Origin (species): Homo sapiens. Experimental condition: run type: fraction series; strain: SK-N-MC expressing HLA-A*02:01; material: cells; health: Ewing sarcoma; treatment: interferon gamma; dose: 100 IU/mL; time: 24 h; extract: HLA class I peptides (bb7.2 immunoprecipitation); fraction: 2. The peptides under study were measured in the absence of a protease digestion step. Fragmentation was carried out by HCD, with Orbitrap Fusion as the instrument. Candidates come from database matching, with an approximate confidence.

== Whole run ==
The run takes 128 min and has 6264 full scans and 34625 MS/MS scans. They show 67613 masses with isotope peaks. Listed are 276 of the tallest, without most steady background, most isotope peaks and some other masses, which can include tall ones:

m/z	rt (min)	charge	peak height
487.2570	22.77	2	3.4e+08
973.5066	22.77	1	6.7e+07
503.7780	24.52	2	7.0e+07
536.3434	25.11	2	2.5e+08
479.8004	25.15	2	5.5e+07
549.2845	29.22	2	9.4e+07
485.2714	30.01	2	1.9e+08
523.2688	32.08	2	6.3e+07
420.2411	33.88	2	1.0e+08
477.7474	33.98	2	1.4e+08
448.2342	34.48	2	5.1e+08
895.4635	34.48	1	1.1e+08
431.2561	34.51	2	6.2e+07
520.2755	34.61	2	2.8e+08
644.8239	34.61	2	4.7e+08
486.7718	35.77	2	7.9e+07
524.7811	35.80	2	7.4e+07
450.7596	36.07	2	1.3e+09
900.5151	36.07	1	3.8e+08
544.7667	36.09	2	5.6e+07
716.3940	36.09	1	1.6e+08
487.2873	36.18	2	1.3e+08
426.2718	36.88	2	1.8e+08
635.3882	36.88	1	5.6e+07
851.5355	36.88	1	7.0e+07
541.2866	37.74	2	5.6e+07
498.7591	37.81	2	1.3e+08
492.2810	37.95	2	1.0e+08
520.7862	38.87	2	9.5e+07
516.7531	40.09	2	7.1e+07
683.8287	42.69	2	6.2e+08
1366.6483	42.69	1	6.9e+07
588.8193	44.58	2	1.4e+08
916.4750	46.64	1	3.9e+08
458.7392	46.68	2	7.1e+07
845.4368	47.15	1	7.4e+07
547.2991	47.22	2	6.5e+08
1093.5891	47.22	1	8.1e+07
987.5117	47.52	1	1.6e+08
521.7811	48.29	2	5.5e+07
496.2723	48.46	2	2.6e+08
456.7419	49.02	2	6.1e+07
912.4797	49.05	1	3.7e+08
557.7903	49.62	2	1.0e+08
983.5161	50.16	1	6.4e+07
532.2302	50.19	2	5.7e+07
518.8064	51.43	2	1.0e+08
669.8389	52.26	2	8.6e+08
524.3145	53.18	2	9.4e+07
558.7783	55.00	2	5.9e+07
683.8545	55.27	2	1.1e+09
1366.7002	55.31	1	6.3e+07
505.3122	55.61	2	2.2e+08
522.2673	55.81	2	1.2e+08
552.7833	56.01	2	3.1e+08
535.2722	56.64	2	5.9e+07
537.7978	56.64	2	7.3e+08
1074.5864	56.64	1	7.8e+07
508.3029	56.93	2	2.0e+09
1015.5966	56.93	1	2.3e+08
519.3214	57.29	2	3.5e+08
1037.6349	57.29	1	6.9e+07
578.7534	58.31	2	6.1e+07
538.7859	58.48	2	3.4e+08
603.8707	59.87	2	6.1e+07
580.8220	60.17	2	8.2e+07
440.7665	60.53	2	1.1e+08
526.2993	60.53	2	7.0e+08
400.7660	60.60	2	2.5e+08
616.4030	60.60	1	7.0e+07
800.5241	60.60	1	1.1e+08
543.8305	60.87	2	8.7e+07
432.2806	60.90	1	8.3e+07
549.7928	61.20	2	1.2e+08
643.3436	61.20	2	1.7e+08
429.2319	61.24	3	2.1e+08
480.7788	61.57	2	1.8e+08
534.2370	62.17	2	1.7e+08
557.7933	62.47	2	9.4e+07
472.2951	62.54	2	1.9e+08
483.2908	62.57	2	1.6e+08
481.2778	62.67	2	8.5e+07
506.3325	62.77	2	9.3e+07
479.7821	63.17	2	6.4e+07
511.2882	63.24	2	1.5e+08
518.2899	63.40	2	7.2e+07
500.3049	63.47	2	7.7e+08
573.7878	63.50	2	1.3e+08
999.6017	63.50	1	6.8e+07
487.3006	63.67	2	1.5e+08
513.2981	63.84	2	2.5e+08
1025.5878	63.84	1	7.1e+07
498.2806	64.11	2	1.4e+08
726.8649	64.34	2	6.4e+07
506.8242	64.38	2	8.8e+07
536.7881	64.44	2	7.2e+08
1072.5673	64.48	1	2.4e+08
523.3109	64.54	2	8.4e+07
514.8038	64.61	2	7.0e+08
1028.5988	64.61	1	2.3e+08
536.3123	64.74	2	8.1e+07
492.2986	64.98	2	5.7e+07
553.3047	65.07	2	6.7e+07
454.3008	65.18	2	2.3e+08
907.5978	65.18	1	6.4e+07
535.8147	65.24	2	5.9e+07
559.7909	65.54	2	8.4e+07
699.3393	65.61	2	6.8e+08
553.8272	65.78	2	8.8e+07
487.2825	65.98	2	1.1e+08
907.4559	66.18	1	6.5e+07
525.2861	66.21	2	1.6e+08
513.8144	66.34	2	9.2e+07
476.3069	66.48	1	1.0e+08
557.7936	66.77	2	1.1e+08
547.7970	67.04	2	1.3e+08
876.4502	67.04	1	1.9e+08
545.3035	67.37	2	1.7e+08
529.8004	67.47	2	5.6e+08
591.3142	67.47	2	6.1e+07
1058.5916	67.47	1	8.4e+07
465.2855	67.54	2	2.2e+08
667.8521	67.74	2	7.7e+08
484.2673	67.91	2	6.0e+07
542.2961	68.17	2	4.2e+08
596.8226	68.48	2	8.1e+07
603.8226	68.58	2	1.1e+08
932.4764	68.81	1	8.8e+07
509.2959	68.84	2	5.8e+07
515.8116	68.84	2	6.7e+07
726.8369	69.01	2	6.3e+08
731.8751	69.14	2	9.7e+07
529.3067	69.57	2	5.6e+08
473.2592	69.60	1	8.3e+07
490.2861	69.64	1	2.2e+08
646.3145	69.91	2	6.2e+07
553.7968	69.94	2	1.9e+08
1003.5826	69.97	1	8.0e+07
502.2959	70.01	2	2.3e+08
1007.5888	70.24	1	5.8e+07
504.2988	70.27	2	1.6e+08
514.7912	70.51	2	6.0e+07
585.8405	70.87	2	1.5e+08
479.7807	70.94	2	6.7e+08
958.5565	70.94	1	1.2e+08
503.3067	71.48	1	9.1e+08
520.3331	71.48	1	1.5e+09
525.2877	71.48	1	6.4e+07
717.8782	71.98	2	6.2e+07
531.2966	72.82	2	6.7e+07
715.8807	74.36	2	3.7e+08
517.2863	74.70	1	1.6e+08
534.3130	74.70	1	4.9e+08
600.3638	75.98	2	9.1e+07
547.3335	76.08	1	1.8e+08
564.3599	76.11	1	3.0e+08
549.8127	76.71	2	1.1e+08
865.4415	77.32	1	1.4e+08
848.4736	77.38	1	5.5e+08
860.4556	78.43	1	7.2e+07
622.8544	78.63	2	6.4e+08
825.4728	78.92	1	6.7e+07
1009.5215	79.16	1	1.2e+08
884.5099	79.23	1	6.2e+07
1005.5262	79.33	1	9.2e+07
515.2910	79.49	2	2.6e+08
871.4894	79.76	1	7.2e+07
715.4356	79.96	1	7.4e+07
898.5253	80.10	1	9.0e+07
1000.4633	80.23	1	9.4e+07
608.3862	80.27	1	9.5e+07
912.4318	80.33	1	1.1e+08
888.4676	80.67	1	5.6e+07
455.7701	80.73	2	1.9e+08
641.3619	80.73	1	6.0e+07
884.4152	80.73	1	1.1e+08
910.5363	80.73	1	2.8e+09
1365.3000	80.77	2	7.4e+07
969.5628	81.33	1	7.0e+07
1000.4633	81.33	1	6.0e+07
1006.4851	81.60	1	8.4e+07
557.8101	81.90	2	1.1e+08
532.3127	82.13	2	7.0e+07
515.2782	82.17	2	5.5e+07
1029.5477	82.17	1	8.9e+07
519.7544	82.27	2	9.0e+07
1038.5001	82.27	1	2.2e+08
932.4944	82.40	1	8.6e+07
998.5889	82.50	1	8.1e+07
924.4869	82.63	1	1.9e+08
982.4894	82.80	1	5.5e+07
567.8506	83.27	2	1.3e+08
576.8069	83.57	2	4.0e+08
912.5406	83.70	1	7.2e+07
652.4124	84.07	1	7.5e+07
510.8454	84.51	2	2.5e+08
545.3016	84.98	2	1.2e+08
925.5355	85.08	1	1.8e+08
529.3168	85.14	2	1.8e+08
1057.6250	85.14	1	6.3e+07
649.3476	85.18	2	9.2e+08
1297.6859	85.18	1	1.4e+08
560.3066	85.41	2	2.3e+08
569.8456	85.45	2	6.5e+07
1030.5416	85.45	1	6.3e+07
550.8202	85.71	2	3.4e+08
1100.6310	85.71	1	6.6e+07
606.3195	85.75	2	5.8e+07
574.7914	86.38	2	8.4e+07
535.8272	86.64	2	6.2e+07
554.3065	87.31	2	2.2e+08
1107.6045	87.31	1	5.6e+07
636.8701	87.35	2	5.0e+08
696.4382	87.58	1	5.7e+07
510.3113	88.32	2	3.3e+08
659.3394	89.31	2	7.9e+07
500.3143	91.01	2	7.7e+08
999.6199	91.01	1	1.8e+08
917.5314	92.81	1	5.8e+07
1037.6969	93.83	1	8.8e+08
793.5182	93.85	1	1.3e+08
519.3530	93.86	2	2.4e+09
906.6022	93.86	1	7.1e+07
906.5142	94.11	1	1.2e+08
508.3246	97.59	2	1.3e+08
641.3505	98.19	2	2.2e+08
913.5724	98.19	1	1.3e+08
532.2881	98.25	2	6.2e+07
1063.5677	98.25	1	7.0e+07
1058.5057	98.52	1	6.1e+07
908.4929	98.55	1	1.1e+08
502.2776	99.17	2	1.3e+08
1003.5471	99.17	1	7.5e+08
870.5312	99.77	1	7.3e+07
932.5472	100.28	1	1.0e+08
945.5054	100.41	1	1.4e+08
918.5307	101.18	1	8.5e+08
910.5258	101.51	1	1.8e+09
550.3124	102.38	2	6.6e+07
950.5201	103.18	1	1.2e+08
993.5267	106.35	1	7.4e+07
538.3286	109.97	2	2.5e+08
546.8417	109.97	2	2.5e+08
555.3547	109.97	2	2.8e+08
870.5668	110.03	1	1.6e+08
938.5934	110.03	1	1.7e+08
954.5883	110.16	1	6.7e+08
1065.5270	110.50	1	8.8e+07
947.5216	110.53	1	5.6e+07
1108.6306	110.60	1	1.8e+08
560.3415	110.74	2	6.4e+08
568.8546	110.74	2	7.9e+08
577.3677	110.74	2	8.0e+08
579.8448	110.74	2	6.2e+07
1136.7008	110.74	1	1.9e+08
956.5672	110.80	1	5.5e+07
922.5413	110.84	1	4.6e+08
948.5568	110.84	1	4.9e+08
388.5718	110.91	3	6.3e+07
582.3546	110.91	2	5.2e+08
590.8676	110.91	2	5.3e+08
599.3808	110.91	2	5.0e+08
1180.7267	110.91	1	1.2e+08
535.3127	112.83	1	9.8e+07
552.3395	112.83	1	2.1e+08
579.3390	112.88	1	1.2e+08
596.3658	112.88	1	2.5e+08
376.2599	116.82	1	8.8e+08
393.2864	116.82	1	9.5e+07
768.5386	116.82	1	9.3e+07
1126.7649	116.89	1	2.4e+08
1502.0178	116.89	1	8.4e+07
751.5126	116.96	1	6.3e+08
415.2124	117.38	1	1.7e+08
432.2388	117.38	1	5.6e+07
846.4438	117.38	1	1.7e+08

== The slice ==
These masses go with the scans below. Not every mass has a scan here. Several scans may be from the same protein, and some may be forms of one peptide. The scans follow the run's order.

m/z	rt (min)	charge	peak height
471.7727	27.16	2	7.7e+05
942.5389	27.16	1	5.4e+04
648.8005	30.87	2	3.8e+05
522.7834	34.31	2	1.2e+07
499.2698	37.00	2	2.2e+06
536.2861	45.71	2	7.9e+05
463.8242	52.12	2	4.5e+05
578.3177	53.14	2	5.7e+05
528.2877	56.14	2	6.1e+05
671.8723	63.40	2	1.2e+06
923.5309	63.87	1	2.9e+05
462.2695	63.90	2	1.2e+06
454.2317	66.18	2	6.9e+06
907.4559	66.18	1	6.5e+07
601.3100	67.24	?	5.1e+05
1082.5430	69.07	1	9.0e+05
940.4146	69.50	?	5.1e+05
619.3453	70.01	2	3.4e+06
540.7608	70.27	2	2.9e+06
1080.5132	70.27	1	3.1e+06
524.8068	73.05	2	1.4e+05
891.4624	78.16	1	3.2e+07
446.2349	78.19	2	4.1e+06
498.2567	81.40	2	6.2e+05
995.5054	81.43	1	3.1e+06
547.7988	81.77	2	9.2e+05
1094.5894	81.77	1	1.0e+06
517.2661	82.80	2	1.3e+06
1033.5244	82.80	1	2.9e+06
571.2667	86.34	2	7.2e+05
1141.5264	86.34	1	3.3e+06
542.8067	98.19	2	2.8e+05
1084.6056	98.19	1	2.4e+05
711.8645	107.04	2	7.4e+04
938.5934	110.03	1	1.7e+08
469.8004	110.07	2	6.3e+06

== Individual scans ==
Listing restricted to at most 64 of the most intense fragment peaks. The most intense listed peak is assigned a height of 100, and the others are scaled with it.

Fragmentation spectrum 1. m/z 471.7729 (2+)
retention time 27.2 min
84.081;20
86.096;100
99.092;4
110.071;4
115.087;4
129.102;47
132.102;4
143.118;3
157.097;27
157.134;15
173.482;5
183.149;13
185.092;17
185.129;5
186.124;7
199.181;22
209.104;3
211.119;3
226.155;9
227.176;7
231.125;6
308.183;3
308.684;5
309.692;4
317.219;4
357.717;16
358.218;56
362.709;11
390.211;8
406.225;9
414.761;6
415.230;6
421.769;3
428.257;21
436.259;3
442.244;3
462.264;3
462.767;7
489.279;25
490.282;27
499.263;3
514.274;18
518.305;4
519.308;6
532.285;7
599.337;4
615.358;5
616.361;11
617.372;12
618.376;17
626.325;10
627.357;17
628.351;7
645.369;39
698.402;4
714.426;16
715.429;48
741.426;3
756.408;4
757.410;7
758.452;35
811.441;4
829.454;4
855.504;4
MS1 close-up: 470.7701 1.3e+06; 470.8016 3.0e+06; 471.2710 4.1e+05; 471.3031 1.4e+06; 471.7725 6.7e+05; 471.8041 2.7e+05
Interpreted peaks:
y1 +L: 132.10
y3 +GK: 317.22
y6 +GRD: 645.37
y7 +I: 758.45
y8 +P: 855.50
y8(2+): 428.26
b2 +SP: 185.09
b6: 626.33
b8 +GK: 811.44
b8(2+): 406.23
y6-H2O: 627.36
y7-NH3: 741.43
a2: 157.10
prec-H2O(2+): 462.77
internal IGRD: 442.24
imm(K-NH3): 84.08
imm(L/I): 86.10
Proposed peptides:
  SPIGRDGKL [0.99]

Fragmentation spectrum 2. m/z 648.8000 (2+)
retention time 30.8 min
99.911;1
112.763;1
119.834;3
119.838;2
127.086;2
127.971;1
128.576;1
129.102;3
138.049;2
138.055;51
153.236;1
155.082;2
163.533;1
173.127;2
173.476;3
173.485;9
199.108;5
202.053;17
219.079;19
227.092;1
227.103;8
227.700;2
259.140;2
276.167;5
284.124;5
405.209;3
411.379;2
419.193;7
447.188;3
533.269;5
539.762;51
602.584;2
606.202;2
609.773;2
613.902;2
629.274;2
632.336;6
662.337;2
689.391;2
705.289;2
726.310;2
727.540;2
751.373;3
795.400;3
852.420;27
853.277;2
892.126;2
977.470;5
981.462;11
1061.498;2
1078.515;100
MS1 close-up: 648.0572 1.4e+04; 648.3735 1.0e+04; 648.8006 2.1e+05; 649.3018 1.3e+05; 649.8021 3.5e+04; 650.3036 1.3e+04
Interpreted peaks:
y2 +RT: 276.17
y3 +E: 405.21
y4 +Q: 533.27
y5 +V: 632.34
y6 +Y: 795.40
y7 +G: 852.42
y8 +E: 981.46
y9 +P: 1078.52
y9(2+): 539.76
b2 +AM[Oxidation]: 219.08
y2-NH3: 259.14
y9-NH3: 1061.50
b2-CH4SO: 155.08
internal PE-CO: 199.11
internal PE: 227.10
internal PEG: 284.12
internal PEGY: 447.19
Proposed peptides:
  AM[Oxidation]PEGYVQERT [0.99]

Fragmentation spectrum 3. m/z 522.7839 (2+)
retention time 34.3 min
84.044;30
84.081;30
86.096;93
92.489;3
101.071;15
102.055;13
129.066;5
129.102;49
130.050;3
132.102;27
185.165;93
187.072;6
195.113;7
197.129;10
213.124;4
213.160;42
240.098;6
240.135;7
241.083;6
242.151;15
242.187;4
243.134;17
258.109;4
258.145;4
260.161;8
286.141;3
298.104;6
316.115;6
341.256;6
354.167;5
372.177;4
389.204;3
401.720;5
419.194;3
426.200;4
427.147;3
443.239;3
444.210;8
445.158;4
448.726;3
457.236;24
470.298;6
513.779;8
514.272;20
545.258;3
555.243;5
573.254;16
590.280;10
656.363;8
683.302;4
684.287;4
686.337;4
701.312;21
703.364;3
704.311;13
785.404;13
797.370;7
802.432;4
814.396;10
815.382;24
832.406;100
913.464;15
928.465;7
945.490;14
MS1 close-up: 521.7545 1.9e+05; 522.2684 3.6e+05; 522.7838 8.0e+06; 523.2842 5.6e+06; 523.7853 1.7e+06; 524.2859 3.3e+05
Interpreted peaks:
y1 +L: 132.10
y2 +Q: 260.16
y3 +E: 389.20
y6 +EGE: 704.31
y7 +K: 832.41
y8 +I: 945.49
b2 +VI: 213.16
b3 +K: 341.26
b4 +E: 470.30
b6 +GE: 656.36
b7 +E: 785.40
b8 +Q: 913.46
b8(2+): 457.24
y2-H2O: 242.15
y2-NH3: 243.13
y3-NH3: 372.18
y7-H2O: 814.40
y7-NH3: 815.38
y8-NH3: 928.47
b8-NH3(2+): 448.73
a2: 185.17
prec-H2O(2+): 513.78
prec-NH3(2+): 514.27
internal EG: 187.07
internal EQ-H2O: 240.10
internal KE-H2O: 240.14
internal IK: 242.19
internal EQ: 258.11
internal KE: 258.15
internal EGE-H2O: 298.10
internal EGE: 316.12
internal KEGE: 444.21
internal EGEE: 445.16
imm(E-H2O): 84.04
imm(K-NH3): 84.08
imm(L/I): 86.10
imm(Q): 101.07
imm(E): 102.06
Proposed peptides:
  VIKEGEEQL [0.99]

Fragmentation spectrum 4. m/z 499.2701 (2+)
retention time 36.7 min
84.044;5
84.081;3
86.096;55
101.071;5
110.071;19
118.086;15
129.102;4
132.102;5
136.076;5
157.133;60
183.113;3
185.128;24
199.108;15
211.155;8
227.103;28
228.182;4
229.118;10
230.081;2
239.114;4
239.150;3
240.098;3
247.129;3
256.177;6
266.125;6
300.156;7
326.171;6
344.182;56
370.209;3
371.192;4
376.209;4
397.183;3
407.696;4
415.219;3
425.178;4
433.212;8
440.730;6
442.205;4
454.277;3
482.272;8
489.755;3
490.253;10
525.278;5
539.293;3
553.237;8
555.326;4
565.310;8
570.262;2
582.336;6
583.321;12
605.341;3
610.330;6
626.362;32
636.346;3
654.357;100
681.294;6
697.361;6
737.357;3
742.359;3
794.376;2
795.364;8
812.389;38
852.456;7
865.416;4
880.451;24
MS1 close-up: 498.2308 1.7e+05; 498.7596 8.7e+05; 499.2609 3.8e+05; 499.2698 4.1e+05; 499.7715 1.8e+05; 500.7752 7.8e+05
Interpreted peaks:
y1 +V: 118.09
y2 +E: 247.13
y3 +P: 344.18
y4 +A: 415.22
y7 +PET: 742.36
b2 +RV: 256.18
b4 +PE: 482.27
b5 +T: 583.32
b6 +A: 654.36
b7(2+) +P: 376.21
b8 +E: 880.45
b8(2+): 440.73
y2-H2O: 229.12
y3-H2O: 326.17
b2-NH3: 239.15
b5-H2O: 565.31
b6-H2O: 636.35
a2: 228.18
a4: 454.28
a5: 555.33
a6: 626.36
a8: 852.46
imm(E-H2O): 84.04
Proposed peptides:
  RVPETAPEV [0.99]
Another precursor seems to contribute: ALDATHQQL [z=2] - y1 132.10, b2 185.13, b3 300.16, b4 371.19, y4 525.28, y6 697.36, b7 737.36, y7 812.39, b8 865.42

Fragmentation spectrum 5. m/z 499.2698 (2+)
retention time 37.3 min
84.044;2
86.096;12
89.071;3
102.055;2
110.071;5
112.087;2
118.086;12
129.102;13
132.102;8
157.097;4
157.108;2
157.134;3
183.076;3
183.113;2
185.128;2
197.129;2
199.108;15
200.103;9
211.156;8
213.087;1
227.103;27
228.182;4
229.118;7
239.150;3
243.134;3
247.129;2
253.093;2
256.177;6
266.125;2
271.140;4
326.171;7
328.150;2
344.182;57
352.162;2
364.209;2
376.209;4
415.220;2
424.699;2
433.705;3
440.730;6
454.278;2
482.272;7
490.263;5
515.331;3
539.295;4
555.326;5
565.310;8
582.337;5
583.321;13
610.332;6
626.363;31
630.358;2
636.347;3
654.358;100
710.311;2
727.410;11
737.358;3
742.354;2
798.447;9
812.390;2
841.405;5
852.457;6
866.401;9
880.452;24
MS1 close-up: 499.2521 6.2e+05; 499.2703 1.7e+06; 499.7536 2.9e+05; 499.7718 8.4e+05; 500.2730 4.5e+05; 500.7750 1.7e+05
Same precursor as scan 4. Shared peaks include that scan's b6, b7(2+), b8, b8(2+), y1, y2, y3 and y4.
Interpreted peaks:
y1 +V: 118.09
y2 +E: 247.13
y3 +P: 344.18
y4 +A: 415.22
b2 +RV: 256.18
b4 +PE: 482.27
b5 +T: 583.32
b6 +A: 654.36
b7(2+) +P: 376.21
b8 +E: 880.45
b8(2+): 440.73
y2-H2O: 229.12
y3-H2O: 326.17
b2-NH3: 239.15
b5-H2O: 565.31
b6-H2O: 636.35
a2: 228.18
a4: 454.28
a5: 555.33
a6: 626.36
a8: 852.46
prec-H2O(2+): 490.26
internal VP: 197.13
internal PE-CO: 199.11
internal PE: 227.10
internal PET: 328.15
imm(E-H2O): 84.04
imm(E): 102.06
imm(R-NH3): 112.09
Proposed peptides:
  RVPETAPEV [0.99]
Another precursor seems to contribute: AQAPDLQRV [z=2] - b2 200.10, b3 271.14, y4 515.33, y5 630.36, y6 727.41, y7 798.45

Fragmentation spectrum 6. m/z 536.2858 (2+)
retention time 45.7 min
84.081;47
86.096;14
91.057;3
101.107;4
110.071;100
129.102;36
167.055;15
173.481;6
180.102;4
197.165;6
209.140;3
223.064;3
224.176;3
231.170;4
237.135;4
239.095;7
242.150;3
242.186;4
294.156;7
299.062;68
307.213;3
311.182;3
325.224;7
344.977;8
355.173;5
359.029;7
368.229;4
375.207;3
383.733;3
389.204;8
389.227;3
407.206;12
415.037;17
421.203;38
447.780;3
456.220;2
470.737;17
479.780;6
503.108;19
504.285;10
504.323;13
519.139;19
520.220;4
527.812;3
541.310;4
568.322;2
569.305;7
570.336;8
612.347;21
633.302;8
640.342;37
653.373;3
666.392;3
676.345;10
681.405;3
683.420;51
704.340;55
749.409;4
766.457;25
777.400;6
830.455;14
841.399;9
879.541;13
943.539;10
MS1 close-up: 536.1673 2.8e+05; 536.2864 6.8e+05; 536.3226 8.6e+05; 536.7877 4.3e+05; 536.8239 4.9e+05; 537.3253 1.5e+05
Interpreted peaks:
y2 +VL: 231.17
y3 +H: 368.23
b4: 520.22
b5 +L: 633.30
b6 +A: 704.34
b7 +H: 841.40
b7(2+): 421.20
b8(2+) +V: 470.74
b3-CH4SO: 355.17
b4-CH4SO: 456.22
b5-CH4SO: 569.31
b6-CH4SO: 640.34
b7-CH4SO: 777.40
a6: 676.35
prec-CH4SO(2+): 504.29
imm(L/I): 86.10
imm(H): 110.07
Proposed peptides:
  RM[Oxidation]DTLAHVL [0.99]

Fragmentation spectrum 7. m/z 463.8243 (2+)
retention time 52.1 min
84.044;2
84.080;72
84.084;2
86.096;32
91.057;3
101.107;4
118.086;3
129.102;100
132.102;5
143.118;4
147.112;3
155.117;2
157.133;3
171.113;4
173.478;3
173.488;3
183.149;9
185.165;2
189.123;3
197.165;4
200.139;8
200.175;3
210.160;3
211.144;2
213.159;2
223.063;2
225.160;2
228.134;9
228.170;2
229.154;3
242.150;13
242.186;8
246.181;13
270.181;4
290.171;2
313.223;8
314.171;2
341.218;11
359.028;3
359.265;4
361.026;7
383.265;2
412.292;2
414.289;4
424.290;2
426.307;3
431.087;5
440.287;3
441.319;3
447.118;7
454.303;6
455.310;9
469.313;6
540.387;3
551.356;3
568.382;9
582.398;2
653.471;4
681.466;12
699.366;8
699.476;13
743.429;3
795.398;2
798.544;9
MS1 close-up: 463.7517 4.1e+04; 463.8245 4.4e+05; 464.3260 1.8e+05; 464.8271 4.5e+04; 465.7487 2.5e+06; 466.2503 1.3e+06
Interpreted peaks:
y1 +V: 118.09
y2 +K: 246.18
y3 +L: 359.27
y7: 699.48
y8 +V: 798.54
b2 +KV: 228.17
b5 +AGL: 469.31
b6 +V: 568.38
b7 +L: 681.47
y2-NH3: 229.15
b2-H2O: 210.16
b2-NH3: 211.14
b6-NH3: 551.36
a1: 101.11
a2: 200.18
a5: 441.32
a6: 540.39
a7: 653.47
prec-NH3(2+): 455.31
internal VAG: 228.13
internal AGL: 242.15
internal GLV: 270.18
internal VAGL: 341.22
internal GLVL: 383.27
imm(K-NH3): 84.08
imm(L/I): 86.10
Proposed peptides:
  KVAGLVLKV [0.99]

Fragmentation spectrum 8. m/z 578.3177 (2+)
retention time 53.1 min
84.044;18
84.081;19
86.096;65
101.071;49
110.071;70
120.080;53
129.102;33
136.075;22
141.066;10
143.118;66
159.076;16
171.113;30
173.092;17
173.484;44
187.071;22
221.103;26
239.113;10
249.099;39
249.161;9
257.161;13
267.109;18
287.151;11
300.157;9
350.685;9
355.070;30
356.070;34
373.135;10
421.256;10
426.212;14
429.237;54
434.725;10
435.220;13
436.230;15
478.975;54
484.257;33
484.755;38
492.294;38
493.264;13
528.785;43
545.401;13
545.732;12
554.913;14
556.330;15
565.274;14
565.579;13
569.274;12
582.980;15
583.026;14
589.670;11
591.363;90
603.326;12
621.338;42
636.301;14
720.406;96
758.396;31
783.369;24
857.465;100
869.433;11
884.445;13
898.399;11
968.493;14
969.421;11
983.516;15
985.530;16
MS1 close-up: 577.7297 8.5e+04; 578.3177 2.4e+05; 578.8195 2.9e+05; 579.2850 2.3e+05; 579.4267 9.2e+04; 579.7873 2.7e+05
Interpreted peaks:
y3 +FRV: 421.26
y5 +GI: 591.36
y6 +E: 720.41
y7 +H: 857.47
y7(2+): 429.24
y8 +Q: 985.53
y8(2+): 493.26
b2 +GL: 171.11
b4 +QH: 436.23
b5 +E: 565.27
y2-NH3: 257.16
y8-NH3: 968.49
y8-H2O(2+): 484.26
y8-NH3(2+): 484.76
a2: 143.12
internal EG-CO: 159.08
internal EG: 187.07
internal HE-CO: 239.11
internal HE-H2O: 249.10
internal HE: 267.11
internal EGI: 300.16
imm(E-H2O): 84.04
imm(L/I): 86.10
imm(Q): 101.07
imm(H): 110.07
imm(F): 120.08
Proposed peptides:
  GLQHEGIFRV [0.99]

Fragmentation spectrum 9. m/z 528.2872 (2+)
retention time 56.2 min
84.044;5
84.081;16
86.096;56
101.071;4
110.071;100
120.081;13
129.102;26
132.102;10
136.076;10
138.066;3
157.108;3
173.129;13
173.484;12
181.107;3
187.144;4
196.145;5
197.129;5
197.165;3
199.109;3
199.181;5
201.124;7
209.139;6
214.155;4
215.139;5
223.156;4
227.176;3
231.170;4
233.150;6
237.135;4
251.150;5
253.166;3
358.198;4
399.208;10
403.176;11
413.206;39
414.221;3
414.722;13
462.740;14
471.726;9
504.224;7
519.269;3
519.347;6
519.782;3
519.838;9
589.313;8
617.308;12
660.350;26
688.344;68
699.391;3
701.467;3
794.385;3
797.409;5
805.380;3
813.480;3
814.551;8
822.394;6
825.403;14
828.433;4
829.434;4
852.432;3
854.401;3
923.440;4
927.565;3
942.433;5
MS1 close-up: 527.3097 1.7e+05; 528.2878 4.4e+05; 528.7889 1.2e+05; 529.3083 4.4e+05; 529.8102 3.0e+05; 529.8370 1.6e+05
Against scan 6, the neutral mass is about 16.00 Da lighter. Shared peaks include that scan's y2. Shifted by that mass, divided by the ion's charge: that scan's b4 to 504.22, b5 to 617.31, b6 to 688.34, b7 to 825.40, b7(2+) to 413.21.
Interpreted peaks:
y1 +L: 132.10
y2 +V: 231.17
b3 +RMD: 403.18
b4 +T: 504.22
b5 +L: 617.31
b6 +A: 688.34
b7 +H: 825.40
b7(2+): 413.21
b8(2+) +V: 462.74
a5: 589.31
a6: 660.35
a7: 797.41
internal TL-CO: 187.14
internal TL-H2O: 197.13
internal HV-CO: 209.14
internal TL: 215.14
internal HV: 237.14
imm(L/I): 86.10
imm(H): 110.07
Proposed peptides:
  RMDTLAHVL [0.99]

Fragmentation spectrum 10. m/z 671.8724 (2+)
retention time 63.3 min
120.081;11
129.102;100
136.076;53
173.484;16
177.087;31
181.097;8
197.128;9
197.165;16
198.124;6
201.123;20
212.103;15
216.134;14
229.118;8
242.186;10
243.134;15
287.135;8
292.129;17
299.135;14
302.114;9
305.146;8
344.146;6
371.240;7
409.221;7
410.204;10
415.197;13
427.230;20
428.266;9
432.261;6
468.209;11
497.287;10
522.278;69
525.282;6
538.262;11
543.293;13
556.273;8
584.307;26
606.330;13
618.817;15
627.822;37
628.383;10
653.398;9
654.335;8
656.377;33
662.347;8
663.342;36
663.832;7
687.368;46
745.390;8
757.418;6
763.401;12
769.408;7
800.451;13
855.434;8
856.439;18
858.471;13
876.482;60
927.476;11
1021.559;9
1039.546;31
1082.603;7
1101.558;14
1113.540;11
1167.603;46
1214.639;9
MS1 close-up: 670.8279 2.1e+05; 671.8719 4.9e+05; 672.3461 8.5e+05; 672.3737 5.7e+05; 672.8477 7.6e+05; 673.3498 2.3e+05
Interpreted peaks:
y6: 687.37
y7 +I: 800.45
y9 +WD: 1101.56
y10 +L: 1214.64
b2 +KL: 242.19
b3 +W: 428.27
b4 +D: 543.29
b5 +I: 656.38
b9: 1082.60
b10(2+) +E: 606.33
y2-H2O: 243.13
b4-H2O: 525.28
a5: 628.38
Proposed peptides:
  KLWDIPNSKEI [0.99]

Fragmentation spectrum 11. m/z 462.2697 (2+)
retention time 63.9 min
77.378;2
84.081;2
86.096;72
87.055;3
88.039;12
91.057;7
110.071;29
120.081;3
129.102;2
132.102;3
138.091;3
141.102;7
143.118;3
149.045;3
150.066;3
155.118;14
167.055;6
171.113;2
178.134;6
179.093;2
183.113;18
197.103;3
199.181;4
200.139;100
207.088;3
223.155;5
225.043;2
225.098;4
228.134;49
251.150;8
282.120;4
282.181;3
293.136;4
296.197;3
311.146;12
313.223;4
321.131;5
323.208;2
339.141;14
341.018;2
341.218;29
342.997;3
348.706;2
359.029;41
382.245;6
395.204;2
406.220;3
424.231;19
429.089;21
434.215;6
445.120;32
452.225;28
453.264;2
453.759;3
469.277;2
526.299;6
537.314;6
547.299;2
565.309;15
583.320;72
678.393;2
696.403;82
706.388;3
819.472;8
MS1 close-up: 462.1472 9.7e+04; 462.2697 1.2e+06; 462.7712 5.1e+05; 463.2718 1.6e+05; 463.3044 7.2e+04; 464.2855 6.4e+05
Interpreted peaks:
y1 +I: 132.10
y3 +HL: 382.25
y4 +S: 469.28
y5 +G: 526.30
y6 +G: 583.32
y7 +I: 696.40
y7(2+): 348.71
b2 +NL: 228.13
b3 +I: 341.22
y6-H2O: 565.31
y7-H2O: 678.39
b3-H2O: 323.21
a1: 87.06
a2: 200.14
a3: 313.22
prec-H2O(2+): 453.26
prec-NH3(2+): 453.76
internal IG-CO: 143.12
internal IG: 171.11
internal SH-CO: 197.10
internal SH-H2O: 207.09
internal HL-CO: 223.16
internal SH: 225.10
internal HL: 251.15
internal GSH: 282.12
internal GGSH: 339.14
internal GSHL: 395.20
imm(L/I): 86.10
imm(H): 110.07
Proposed peptides:
  NLIGGSHLI [0.99]

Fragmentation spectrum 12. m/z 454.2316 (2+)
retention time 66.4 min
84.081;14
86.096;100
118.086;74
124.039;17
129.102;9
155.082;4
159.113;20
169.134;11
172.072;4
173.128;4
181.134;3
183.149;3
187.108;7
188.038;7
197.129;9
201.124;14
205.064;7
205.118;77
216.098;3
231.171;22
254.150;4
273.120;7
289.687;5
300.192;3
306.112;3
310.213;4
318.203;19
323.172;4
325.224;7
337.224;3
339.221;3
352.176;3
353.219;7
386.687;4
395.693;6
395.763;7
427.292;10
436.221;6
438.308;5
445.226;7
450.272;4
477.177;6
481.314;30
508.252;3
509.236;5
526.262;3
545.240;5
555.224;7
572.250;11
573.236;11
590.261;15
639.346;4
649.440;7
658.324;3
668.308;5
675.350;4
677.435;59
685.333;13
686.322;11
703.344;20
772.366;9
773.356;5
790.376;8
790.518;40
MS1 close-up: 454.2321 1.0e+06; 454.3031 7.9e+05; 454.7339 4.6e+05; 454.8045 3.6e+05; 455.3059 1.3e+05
Interpreted peaks:
y1 +V: 118.09
y2 +S: 205.12
y3 +L: 318.20
b2 +GM[Oxidation]: 205.06
b3 +T: 306.11
b5 +NG: 477.18
b6 +I: 590.26
b7 +L: 703.34
b8 +S: 790.38
y2-H2O: 187.11
y3-H2O: 300.19
b6-CH4SO: 526.26
b6-H2O: 572.25
b6-NH3: 573.24
b7-CH4SO: 639.35
b7-H2O: 685.33
b7-NH3: 686.32
b8-H2O: 772.37
b8-NH3: 773.36
a7: 675.35
prec-H2O(2+): 445.23
internal NG: 172.07
internal LS-CO: 173.13
internal LS: 201.12
internal TN: 216.10
internal TNG: 273.12
imm(L/I): 86.10
Proposed peptides:
  GM[Oxidation]TNGILSV [0.99]
Another precursor seems to contribute: KVGPVPVLV [z=2] - y2 231.17, y4 427.29, b5 481.31, b7 677.44, b8 790.52

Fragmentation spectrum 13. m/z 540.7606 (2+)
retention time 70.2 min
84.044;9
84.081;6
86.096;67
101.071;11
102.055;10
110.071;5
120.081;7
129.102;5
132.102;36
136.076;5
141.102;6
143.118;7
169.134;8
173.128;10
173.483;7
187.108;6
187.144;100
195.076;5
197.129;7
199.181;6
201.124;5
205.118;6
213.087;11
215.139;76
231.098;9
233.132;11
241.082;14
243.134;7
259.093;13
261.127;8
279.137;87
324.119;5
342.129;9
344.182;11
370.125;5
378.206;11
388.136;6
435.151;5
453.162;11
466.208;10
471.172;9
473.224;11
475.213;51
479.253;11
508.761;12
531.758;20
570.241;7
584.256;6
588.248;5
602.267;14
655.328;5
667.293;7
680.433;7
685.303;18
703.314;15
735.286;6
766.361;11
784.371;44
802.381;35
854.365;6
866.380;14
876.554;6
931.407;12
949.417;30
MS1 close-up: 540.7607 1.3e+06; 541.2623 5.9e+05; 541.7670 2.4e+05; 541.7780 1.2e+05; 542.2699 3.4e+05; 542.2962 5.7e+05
Interpreted peaks:
y1 +L: 132.10
y2 +M[Oxidation]: 279.14
y3 +V: 378.21
y4 +T: 479.25
y7 +EEE: 866.38
b2 +TL: 215.14
b3 +E: 344.18
b4 +E: 473.22
b5 +E: 602.27
b6 +T: 703.31
b7 +V: 802.38
b8 +M[Oxidation]: 949.42
y2-H2O: 261.13
b2-H2O: 197.13
b5-H2O: 584.26
b6-H2O: 685.30
b7-H2O: 784.37
b8-H2O: 931.41
a2: 187.14
prec-CH4SO(2+): 508.76
prec-H2O(2+): 531.76
internal TV-CO: 173.13
internal TV: 201.12
internal ET-H2O: 213.09
internal ET: 231.10
internal EE-H2O: 241.08
internal LE: 243.13
internal EE: 259.09
internal EEE-H2O: 370.13
internal EEE: 388.14
imm(E-H2O): 84.04
imm(L/I): 86.10
imm(E): 102.06
Proposed peptides:
  TLEEETVM[Oxidation]L [0.99]

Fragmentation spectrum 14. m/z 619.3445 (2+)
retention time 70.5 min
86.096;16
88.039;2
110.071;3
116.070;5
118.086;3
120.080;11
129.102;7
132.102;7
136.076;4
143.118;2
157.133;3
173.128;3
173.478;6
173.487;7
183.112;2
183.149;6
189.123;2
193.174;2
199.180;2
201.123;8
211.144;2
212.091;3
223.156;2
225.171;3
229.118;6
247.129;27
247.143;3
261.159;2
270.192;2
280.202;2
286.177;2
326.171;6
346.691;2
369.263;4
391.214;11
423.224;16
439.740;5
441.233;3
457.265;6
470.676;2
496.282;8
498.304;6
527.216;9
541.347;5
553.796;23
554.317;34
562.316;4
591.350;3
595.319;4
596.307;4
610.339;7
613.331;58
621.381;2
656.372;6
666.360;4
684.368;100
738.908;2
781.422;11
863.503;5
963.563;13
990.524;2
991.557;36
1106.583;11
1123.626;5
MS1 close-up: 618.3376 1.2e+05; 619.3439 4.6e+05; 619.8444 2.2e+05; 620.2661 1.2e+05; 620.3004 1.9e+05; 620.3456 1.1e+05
Interpreted peaks:
y1 +L: 132.10
y2 +D: 247.13
y4 +PI: 457.27
y5 +P: 554.32
b2 +RI: 270.19
b3 +V: 369.26
b4 +E: 498.30
b5 +D: 613.33
b6 +A: 684.37
b7 +P: 781.42
b7(2+): 391.21
b8(2+) +P: 439.74
b9 +I: 991.56
b9(2+): 496.28
b10 +D: 1106.58
b10(2+): 553.80
y2-H2O: 229.12
b5-H2O: 595.32
b5-NH3: 596.31
b6-H2O: 666.36
a6: 656.37
a9: 963.56
prec-H2O(2+): 610.34
internal PI-CO: 183.15
internal PI: 211.14
internal PID: 326.17
internal PPID: 423.22
imm(L/I): 86.10
imm(D): 88.04
Proposed peptides:
  RIVEDAPPIDL [0.99]

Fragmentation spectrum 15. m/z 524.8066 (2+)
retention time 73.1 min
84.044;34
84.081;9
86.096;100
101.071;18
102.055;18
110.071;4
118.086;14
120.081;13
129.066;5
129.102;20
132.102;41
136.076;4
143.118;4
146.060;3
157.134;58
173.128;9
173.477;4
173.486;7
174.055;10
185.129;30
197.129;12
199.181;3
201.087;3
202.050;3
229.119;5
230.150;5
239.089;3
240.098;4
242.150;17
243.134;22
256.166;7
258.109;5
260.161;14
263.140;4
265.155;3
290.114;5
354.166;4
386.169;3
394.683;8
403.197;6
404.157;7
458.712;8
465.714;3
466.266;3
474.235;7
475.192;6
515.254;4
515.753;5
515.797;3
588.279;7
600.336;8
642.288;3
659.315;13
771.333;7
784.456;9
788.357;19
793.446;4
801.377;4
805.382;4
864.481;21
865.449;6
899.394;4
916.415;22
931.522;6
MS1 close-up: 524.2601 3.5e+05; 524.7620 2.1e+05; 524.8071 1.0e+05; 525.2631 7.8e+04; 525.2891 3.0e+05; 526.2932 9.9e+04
Interpreted peaks:
y1 +V: 118.09
y2 +F: 265.16
y7: 793.45
y8 +A: 864.48
b2 +AI: 185.13
b3 +A: 256.17
b8: 784.46
b9 +F: 931.52
b9(2+): 466.27
a2: 157.13
prec-H2O(2+): 515.80
internal ADA: 258.11
imm(K-NH3): 84.08
imm(L/I): 86.10
imm(F): 120.08
Proposed peptides:
  AIADATKIFV [0.90]

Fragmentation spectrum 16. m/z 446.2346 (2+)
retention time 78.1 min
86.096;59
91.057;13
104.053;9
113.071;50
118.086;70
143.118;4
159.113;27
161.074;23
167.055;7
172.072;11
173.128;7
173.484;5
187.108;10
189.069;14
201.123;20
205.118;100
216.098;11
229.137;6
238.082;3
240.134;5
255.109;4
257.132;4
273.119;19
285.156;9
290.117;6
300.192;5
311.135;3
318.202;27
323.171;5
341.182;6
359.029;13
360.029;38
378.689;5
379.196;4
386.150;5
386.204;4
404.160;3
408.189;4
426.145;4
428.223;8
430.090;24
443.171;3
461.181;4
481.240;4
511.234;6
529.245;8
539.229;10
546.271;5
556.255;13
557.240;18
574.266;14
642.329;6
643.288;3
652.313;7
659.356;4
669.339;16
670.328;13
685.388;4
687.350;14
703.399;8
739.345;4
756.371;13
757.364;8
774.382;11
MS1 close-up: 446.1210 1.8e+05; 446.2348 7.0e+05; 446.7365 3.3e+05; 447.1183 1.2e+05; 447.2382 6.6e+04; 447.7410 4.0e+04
Compared with scan 12, the neutral mass is about 15.99 Da lighter. The peaks in common include that scan's y1, y2 and y3. Shifted by that mass: that scan's b2 to 189.07, b3 to 290.12, b5 to 461.18, b6 to 574.27, b7 to 687.35.
Interpreted peaks:
y1 +V: 118.09
y2 +S: 205.12
y3 +L: 318.20
y7: 703.40
b2 +GM: 189.07
b3 +T: 290.12
b4 +N: 404.16
b5 +G: 461.18
b6 +I: 574.27
b7 +L: 687.35
b8 +S: 774.38
y2-H2O: 187.11
y3-H2O: 300.19
y7-H2O: 685.39
b4-H2O: 386.15
b5-H2O: 443.17
b6-H2O: 556.26
b6-NH3: 557.24
b7-H2O: 669.34
b7-NH3: 670.33
b8-H2O: 756.37
a2: 161.07
a6: 546.27
a7: 659.36
internal NG: 172.07
internal LS-CO: 173.13
internal LS: 201.12
internal TN: 216.10
internal TNG-H2O: 255.11
internal TNG: 273.12
internal NGI: 285.16
internal TNGI: 386.20
imm(L/I): 86.10
imm(M): 104.05
Proposed peptides:
  GMTNGILSV [0.99]

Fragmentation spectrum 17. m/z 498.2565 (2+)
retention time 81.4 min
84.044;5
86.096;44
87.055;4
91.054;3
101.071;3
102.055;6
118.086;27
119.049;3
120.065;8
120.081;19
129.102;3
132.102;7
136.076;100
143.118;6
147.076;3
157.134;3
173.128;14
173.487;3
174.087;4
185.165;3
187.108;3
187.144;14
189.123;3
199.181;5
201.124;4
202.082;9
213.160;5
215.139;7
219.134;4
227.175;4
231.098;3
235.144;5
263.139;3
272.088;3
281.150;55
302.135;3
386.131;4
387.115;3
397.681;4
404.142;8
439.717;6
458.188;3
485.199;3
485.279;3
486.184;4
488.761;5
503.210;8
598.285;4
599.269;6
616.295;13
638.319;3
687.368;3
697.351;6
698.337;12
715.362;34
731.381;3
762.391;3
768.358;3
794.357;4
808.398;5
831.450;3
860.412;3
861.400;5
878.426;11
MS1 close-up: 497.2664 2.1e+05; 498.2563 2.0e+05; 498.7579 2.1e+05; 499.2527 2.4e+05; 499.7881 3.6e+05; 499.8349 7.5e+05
Interpreted peaks:
y1 +V: 118.09
y2 +Y: 281.15
b2 +NS: 202.08
b4 +SD: 404.14
b5 +V: 503.21
b6 +L: 616.30
b7 +V: 715.36
b8 +Y: 878.43
y2-H2O: 263.14
b3-NH3: 272.09
b4-H2O: 386.13
b4-NH3: 387.12
b5-H2O: 485.20
b5-NH3: 486.18
b6-H2O: 598.29
b6-NH3: 599.27
b7-H2O: 697.35
b7-NH3: 698.34
b8-H2O: 860.41
b8-NH3: 861.40
a1: 87.06
a2: 174.09
a7: 687.37
internal VL-CO: 185.17
internal VL: 213.16
internal SDV: 302.14
imm(L/I): 86.10
imm(Y): 136.08
Proposed peptides:
  NSSDVLVYV [0.95]

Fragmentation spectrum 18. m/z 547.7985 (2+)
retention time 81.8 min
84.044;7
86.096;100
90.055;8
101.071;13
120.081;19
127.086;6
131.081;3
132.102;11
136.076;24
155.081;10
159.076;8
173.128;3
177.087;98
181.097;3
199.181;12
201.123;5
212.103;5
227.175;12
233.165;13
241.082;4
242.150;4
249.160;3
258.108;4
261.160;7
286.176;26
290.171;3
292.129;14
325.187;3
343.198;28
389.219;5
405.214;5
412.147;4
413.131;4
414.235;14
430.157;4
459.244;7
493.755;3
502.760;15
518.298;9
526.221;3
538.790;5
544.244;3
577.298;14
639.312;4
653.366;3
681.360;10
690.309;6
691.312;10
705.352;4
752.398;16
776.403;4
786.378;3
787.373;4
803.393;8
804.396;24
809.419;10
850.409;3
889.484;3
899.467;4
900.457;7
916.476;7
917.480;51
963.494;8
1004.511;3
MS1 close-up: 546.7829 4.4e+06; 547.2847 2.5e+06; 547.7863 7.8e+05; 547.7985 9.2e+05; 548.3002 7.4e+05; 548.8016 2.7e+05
Interpreted peaks:
y1 +L: 132.10
y3 +PG: 286.18
y4 +G: 343.20
y5 +A: 414.24
y6 +Y: 577.30
y7 +Q: 705.35
b2 +IL: 227.18
b4 +YQ: 518.30
b5 +Y: 681.36
b6 +A: 752.40
b7 +G: 809.42
b9 +PG: 963.49
y4-H2O: 325.19
a2: 199.18
a5: 653.37
prec-H2O(2+): 538.79
internal GP-CO: 127.09
internal GP: 155.08
internal GPG: 212.10
internal YQ: 292.13
internal LYQ: 405.21
imm(Q-NH3): 84.04
imm(L/I): 86.10
imm(Q): 101.07
imm(Y): 136.08
Proposed peptides:
  ILYQYAGPGL [0.99]
Another precursor seems to contribute: FLQEGDLISA [z=2] - y1 90.06, y2 177.09, b2 261.16, y3 290.17, b3 389.22, b6 690.31, b7 803.39, b8 916.48

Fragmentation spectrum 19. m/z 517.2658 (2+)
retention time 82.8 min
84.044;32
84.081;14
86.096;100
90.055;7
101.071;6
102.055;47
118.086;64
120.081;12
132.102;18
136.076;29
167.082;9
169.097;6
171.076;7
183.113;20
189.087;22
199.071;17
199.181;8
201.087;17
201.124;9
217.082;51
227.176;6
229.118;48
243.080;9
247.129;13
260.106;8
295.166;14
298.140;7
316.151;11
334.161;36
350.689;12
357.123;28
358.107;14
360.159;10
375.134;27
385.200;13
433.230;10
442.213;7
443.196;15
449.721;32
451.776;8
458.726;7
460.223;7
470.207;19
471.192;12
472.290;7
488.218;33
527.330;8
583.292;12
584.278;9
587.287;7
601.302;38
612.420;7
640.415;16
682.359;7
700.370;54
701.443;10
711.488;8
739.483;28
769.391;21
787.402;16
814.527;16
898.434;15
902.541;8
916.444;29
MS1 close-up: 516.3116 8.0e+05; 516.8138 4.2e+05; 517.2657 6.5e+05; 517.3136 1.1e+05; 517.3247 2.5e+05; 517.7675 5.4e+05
Interpreted peaks:
y1 +V: 118.09
y2 +E: 247.13
y3 +S: 334.16
y4 +V: 433.23
b2 +QM: 260.11
b3 +D: 375.13
b4 +I: 488.22
b5 +I: 601.30
b6 +V: 700.37
b7 +S: 787.40
b8 +E: 916.44
y2-H2O: 229.12
y3-H2O: 316.15
b2-NH3: 243.08
b3-H2O: 357.12
b3-NH3: 358.11
b4-H2O: 470.21
b4-NH3: 471.19
b5-H2O: 583.29
b5-NH3: 584.28
b6-H2O: 682.36
b7-H2O: 769.39
b8-H2O: 898.43
a1: 101.07
a4: 460.22
internal SE-CO: 189.09
internal SE-H2O: 199.07
internal II-CO: 199.18
internal SE: 217.08
internal II: 227.18
internal MDI: 360.16
imm(E-H2O): 84.04
imm(L/I): 86.10
imm(E): 102.06
Proposed peptides:
  QMDIIVSEV [0.99]

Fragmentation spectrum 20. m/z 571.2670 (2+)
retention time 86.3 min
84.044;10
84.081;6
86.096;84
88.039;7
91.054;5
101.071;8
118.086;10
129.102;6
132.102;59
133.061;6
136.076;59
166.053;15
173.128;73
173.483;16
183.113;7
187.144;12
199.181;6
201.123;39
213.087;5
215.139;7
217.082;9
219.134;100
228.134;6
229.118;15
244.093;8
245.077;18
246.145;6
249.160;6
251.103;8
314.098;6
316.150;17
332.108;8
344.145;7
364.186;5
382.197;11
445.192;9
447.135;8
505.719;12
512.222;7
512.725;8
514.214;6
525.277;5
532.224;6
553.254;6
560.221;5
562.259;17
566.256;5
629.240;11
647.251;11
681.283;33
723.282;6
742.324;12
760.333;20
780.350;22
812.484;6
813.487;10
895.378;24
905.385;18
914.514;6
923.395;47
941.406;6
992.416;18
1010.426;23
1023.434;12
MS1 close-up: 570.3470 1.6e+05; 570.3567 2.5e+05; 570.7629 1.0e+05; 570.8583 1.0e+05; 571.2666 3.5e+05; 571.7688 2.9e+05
Interpreted peaks:
y1 +L: 132.10
y2 +S: 219.13
y3 +Y: 382.20
y8: 941.41
b2 +SL: 201.12
b3 +D: 316.15
b4 +E: 445.19
b5 +S: 532.22
b6 +D: 647.25
b7 +L: 760.33
b8 +Y: 923.40
b9 +S: 1010.43
y3-H2O: 364.19
b2-H2O: 183.11
b5-H2O: 514.21
b6-H2O: 629.24
b7-H2O: 742.32
b8-H2O: 905.39
b9-H2O: 992.42
a2: 173.13
prec-H2O(2+): 562.26
internal ES: 217.08
internal LD: 229.12
internal DE: 245.08
internal YS: 251.10
internal DES-H2O: 314.10
internal DES: 332.11
internal DESD: 447.14
imm(E-H2O): 84.04
imm(L/I): 86.10
imm(D): 88.04
imm(Y): 136.08
Proposed peptides:
  SLDESDLYSL [0.99]

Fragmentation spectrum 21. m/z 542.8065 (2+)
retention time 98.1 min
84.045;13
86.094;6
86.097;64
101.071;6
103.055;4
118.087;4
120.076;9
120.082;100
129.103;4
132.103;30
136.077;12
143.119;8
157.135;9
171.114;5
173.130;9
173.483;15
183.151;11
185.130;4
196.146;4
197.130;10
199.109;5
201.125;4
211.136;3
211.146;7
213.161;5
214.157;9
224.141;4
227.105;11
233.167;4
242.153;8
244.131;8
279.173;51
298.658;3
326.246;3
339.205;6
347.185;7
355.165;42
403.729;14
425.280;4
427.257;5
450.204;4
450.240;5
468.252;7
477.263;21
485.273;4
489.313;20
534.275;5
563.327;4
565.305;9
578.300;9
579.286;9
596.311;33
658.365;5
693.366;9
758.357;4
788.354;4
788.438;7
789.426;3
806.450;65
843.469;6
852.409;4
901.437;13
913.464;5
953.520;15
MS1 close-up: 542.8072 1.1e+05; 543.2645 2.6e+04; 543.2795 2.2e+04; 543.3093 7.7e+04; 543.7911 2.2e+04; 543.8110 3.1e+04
Interpreted peaks:
y1 +L: 132.10
y2 +F: 279.17
y4 +PL: 489.31
y7 +PEQ: 843.47
b2 +QL: 242.15
b3 +P: 339.21
b4 +E: 468.25
b5 +Q: 596.31
b6 +P: 693.37
b7 +L: 806.45
b8 +F: 953.52
b2-H2O: 224.14
b4-H2O: 450.24
b5-H2O: 578.30
b5-NH3: 579.29
b7-H2O: 788.44
b7-NH3: 789.43
a1: 101.07
a2: 214.16
internal LP-CO: 183.15
internal PE-CO: 199.11
internal LP: 211.15
internal PE: 227.11
internal PEQ: 355.17
internal PEQPL: 565.31
imm(E-H2O): 84.05
imm(L/I): 86.10
imm(F): 120.08
Proposed peptides:
  QLPEQPLFL [0.99]

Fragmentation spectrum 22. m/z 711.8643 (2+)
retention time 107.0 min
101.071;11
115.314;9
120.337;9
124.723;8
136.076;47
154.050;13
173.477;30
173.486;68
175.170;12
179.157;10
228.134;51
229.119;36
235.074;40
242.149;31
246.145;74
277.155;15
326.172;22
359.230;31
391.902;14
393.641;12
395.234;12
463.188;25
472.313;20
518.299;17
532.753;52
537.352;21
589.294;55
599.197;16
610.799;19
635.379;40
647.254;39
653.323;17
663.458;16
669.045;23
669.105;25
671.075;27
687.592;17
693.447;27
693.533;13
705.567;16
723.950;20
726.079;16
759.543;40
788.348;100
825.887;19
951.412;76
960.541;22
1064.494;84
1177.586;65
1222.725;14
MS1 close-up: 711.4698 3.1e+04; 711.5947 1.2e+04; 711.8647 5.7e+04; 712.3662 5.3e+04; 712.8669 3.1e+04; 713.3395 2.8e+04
Interpreted peaks:
y2 +QV: 246.15
y3 +L: 359.23
y4 +L: 472.31
y5 +Y: 635.38
y8 +PDI: 960.54
b2 +SM[Oxidation]: 235.07
b4 +ID: 463.19
b7 +PDI: 788.35
b8 +Y: 951.41
b9 +L: 1064.49
b10 +L: 1177.59
y2-H2O: 228.13
y2-NH3: 229.12
internal LQ: 242.15
internal IY: 277.16
internal IDP: 326.17
internal YLLQ: 518.30
imm(Q): 101.07
imm(Y): 136.08
Proposed peptides:
  SM[Oxidation]IDPDIYLLQV [0.99]

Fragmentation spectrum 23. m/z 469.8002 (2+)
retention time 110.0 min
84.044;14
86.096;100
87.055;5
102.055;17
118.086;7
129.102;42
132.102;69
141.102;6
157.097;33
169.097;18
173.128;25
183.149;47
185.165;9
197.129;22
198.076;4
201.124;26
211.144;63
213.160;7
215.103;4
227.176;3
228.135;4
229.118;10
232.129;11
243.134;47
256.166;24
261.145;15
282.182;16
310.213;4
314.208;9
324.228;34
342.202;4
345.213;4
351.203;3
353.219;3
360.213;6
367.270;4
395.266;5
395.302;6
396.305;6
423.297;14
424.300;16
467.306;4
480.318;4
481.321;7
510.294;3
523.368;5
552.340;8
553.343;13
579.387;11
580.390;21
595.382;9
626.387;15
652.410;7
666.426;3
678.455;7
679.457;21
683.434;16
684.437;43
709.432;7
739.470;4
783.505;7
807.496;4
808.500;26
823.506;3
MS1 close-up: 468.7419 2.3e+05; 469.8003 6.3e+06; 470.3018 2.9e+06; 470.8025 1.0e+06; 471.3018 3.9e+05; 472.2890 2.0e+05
Interpreted peaks:
y1 +L: 132.10
y2 +E: 261.15
y3 +V: 360.21
y6 +PIL: 683.43
b2 +GV: 157.10
b3 +V: 256.17
b4 +P: 353.22
b6 +IL: 579.39
b7 +V: 678.46
b8 +E: 807.50
y2-H2O: 243.13
y3-H2O: 342.20
a2: 129.10
internal VPI: 310.21
internal PIL: 324.23
internal VPIL: 423.30
internal PILVE: 552.34
imm(E-H2O): 84.04
imm(L/I): 86.10
imm(E): 102.06
Proposed peptides:
  GVVPILVEL [0.99]

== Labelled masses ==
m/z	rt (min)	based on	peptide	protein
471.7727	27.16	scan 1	SPIGRDGKL	POLR2B
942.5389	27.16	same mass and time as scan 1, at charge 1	SPIGRDGKL	POLR2B
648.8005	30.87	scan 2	AM[Oxidation]PEGYVQERT	GFP
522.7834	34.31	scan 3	VIKEGEEQL	POLR2B
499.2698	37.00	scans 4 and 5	RVPETAPEV	UBR3
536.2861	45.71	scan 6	RM[Oxidation]DTLAHVL	POLR2B
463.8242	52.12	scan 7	KVAGLVLKV	ARMC9
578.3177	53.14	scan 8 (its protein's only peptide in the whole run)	GLQHEGIFRV	SRGAP2 (or a close relative) (rests on one peptide)
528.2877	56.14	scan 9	RMDTLAHVL	POLR2B
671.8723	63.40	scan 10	KLWDIPNSKEI	UTP15
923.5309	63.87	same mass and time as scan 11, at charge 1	NLIGGSHLI	RAD54B
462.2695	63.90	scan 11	NLIGGSHLI	RAD54B
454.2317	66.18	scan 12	GM[Oxidation]TNGILSV	UTP15
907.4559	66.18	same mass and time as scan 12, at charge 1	GM[Oxidation]TNGILSV	UTP15
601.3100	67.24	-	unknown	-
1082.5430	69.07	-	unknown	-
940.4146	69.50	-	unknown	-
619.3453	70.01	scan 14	RIVEDAPPIDL	POLR2B
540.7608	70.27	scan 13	TLEEETVM[Oxidation]L	POLR2B
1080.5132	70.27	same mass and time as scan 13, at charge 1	TLEEETVM[Oxidation]L	POLR2B
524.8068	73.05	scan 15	AIADATKIFV	POLR2B
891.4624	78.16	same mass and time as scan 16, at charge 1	GMTNGILSV	UTP15
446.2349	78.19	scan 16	GMTNGILSV	UTP15
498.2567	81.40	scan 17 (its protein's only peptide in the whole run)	NSSDVLVYV	LAPTM4B (rests on one peptide)
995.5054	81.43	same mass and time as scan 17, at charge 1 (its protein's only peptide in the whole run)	NSSDVLVYV	LAPTM4B (rests on one peptide)
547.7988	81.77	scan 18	ILYQYAGPGL	HS6ST1
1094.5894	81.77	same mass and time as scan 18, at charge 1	ILYQYAGPGL	HS6ST1
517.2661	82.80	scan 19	QMDIIVSEV	POLR2B
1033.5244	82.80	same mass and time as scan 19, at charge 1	QMDIIVSEV	POLR2B
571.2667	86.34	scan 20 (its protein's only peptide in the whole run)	SLDESDLYSL	NUPR1 (rests on one peptide)
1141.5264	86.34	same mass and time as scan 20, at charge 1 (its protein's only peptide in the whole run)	SLDESDLYSL	NUPR1 (rests on one peptide)
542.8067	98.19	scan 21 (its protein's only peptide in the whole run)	QLPEQPLFL	MAP3K1 (rests on one peptide)
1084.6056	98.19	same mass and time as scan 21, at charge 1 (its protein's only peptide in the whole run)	QLPEQPLFL	MAP3K1 (rests on one peptide)
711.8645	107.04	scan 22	SM[Oxidation]IDPDIYLLQV	UBR3
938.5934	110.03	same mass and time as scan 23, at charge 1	GVVPILVEL	GFP
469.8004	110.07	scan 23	GVVPILVEL	GFP

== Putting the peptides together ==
- Scans 1, 3, 6, 9, 13, 14, 15 and 19: 7 peptides of DNA-directed RNA polymerase II subunit RPB2 (POLR2B, P30876). These scans cover residues 57-67, 132-140, 487-495, 560-569, 593-601, 667-675 and 743-751 of its 1174 residues.
- Scans 2 and 23: 2 peptides of Green fluorescent protein (GFP, P42212, Aequorea victoria). These scans cover residues 10-18 and 87-97 of its 238 residues.
- Scans 4, 5 and 22: 2 peptides of E3 ubiquitin-protein ligase UBR3 (UBR3, Q6ZT12). These scans cover residues 707-718 and 1003-1011 of its 1888 residues.
- Scans 10, 12 and 16: 2 peptides of U3 small nucleolar RNA-associated protein 15 homolog (UTP15, Q8TED0). These scans cover residues 147-157 and 307-315 of its 518 residues.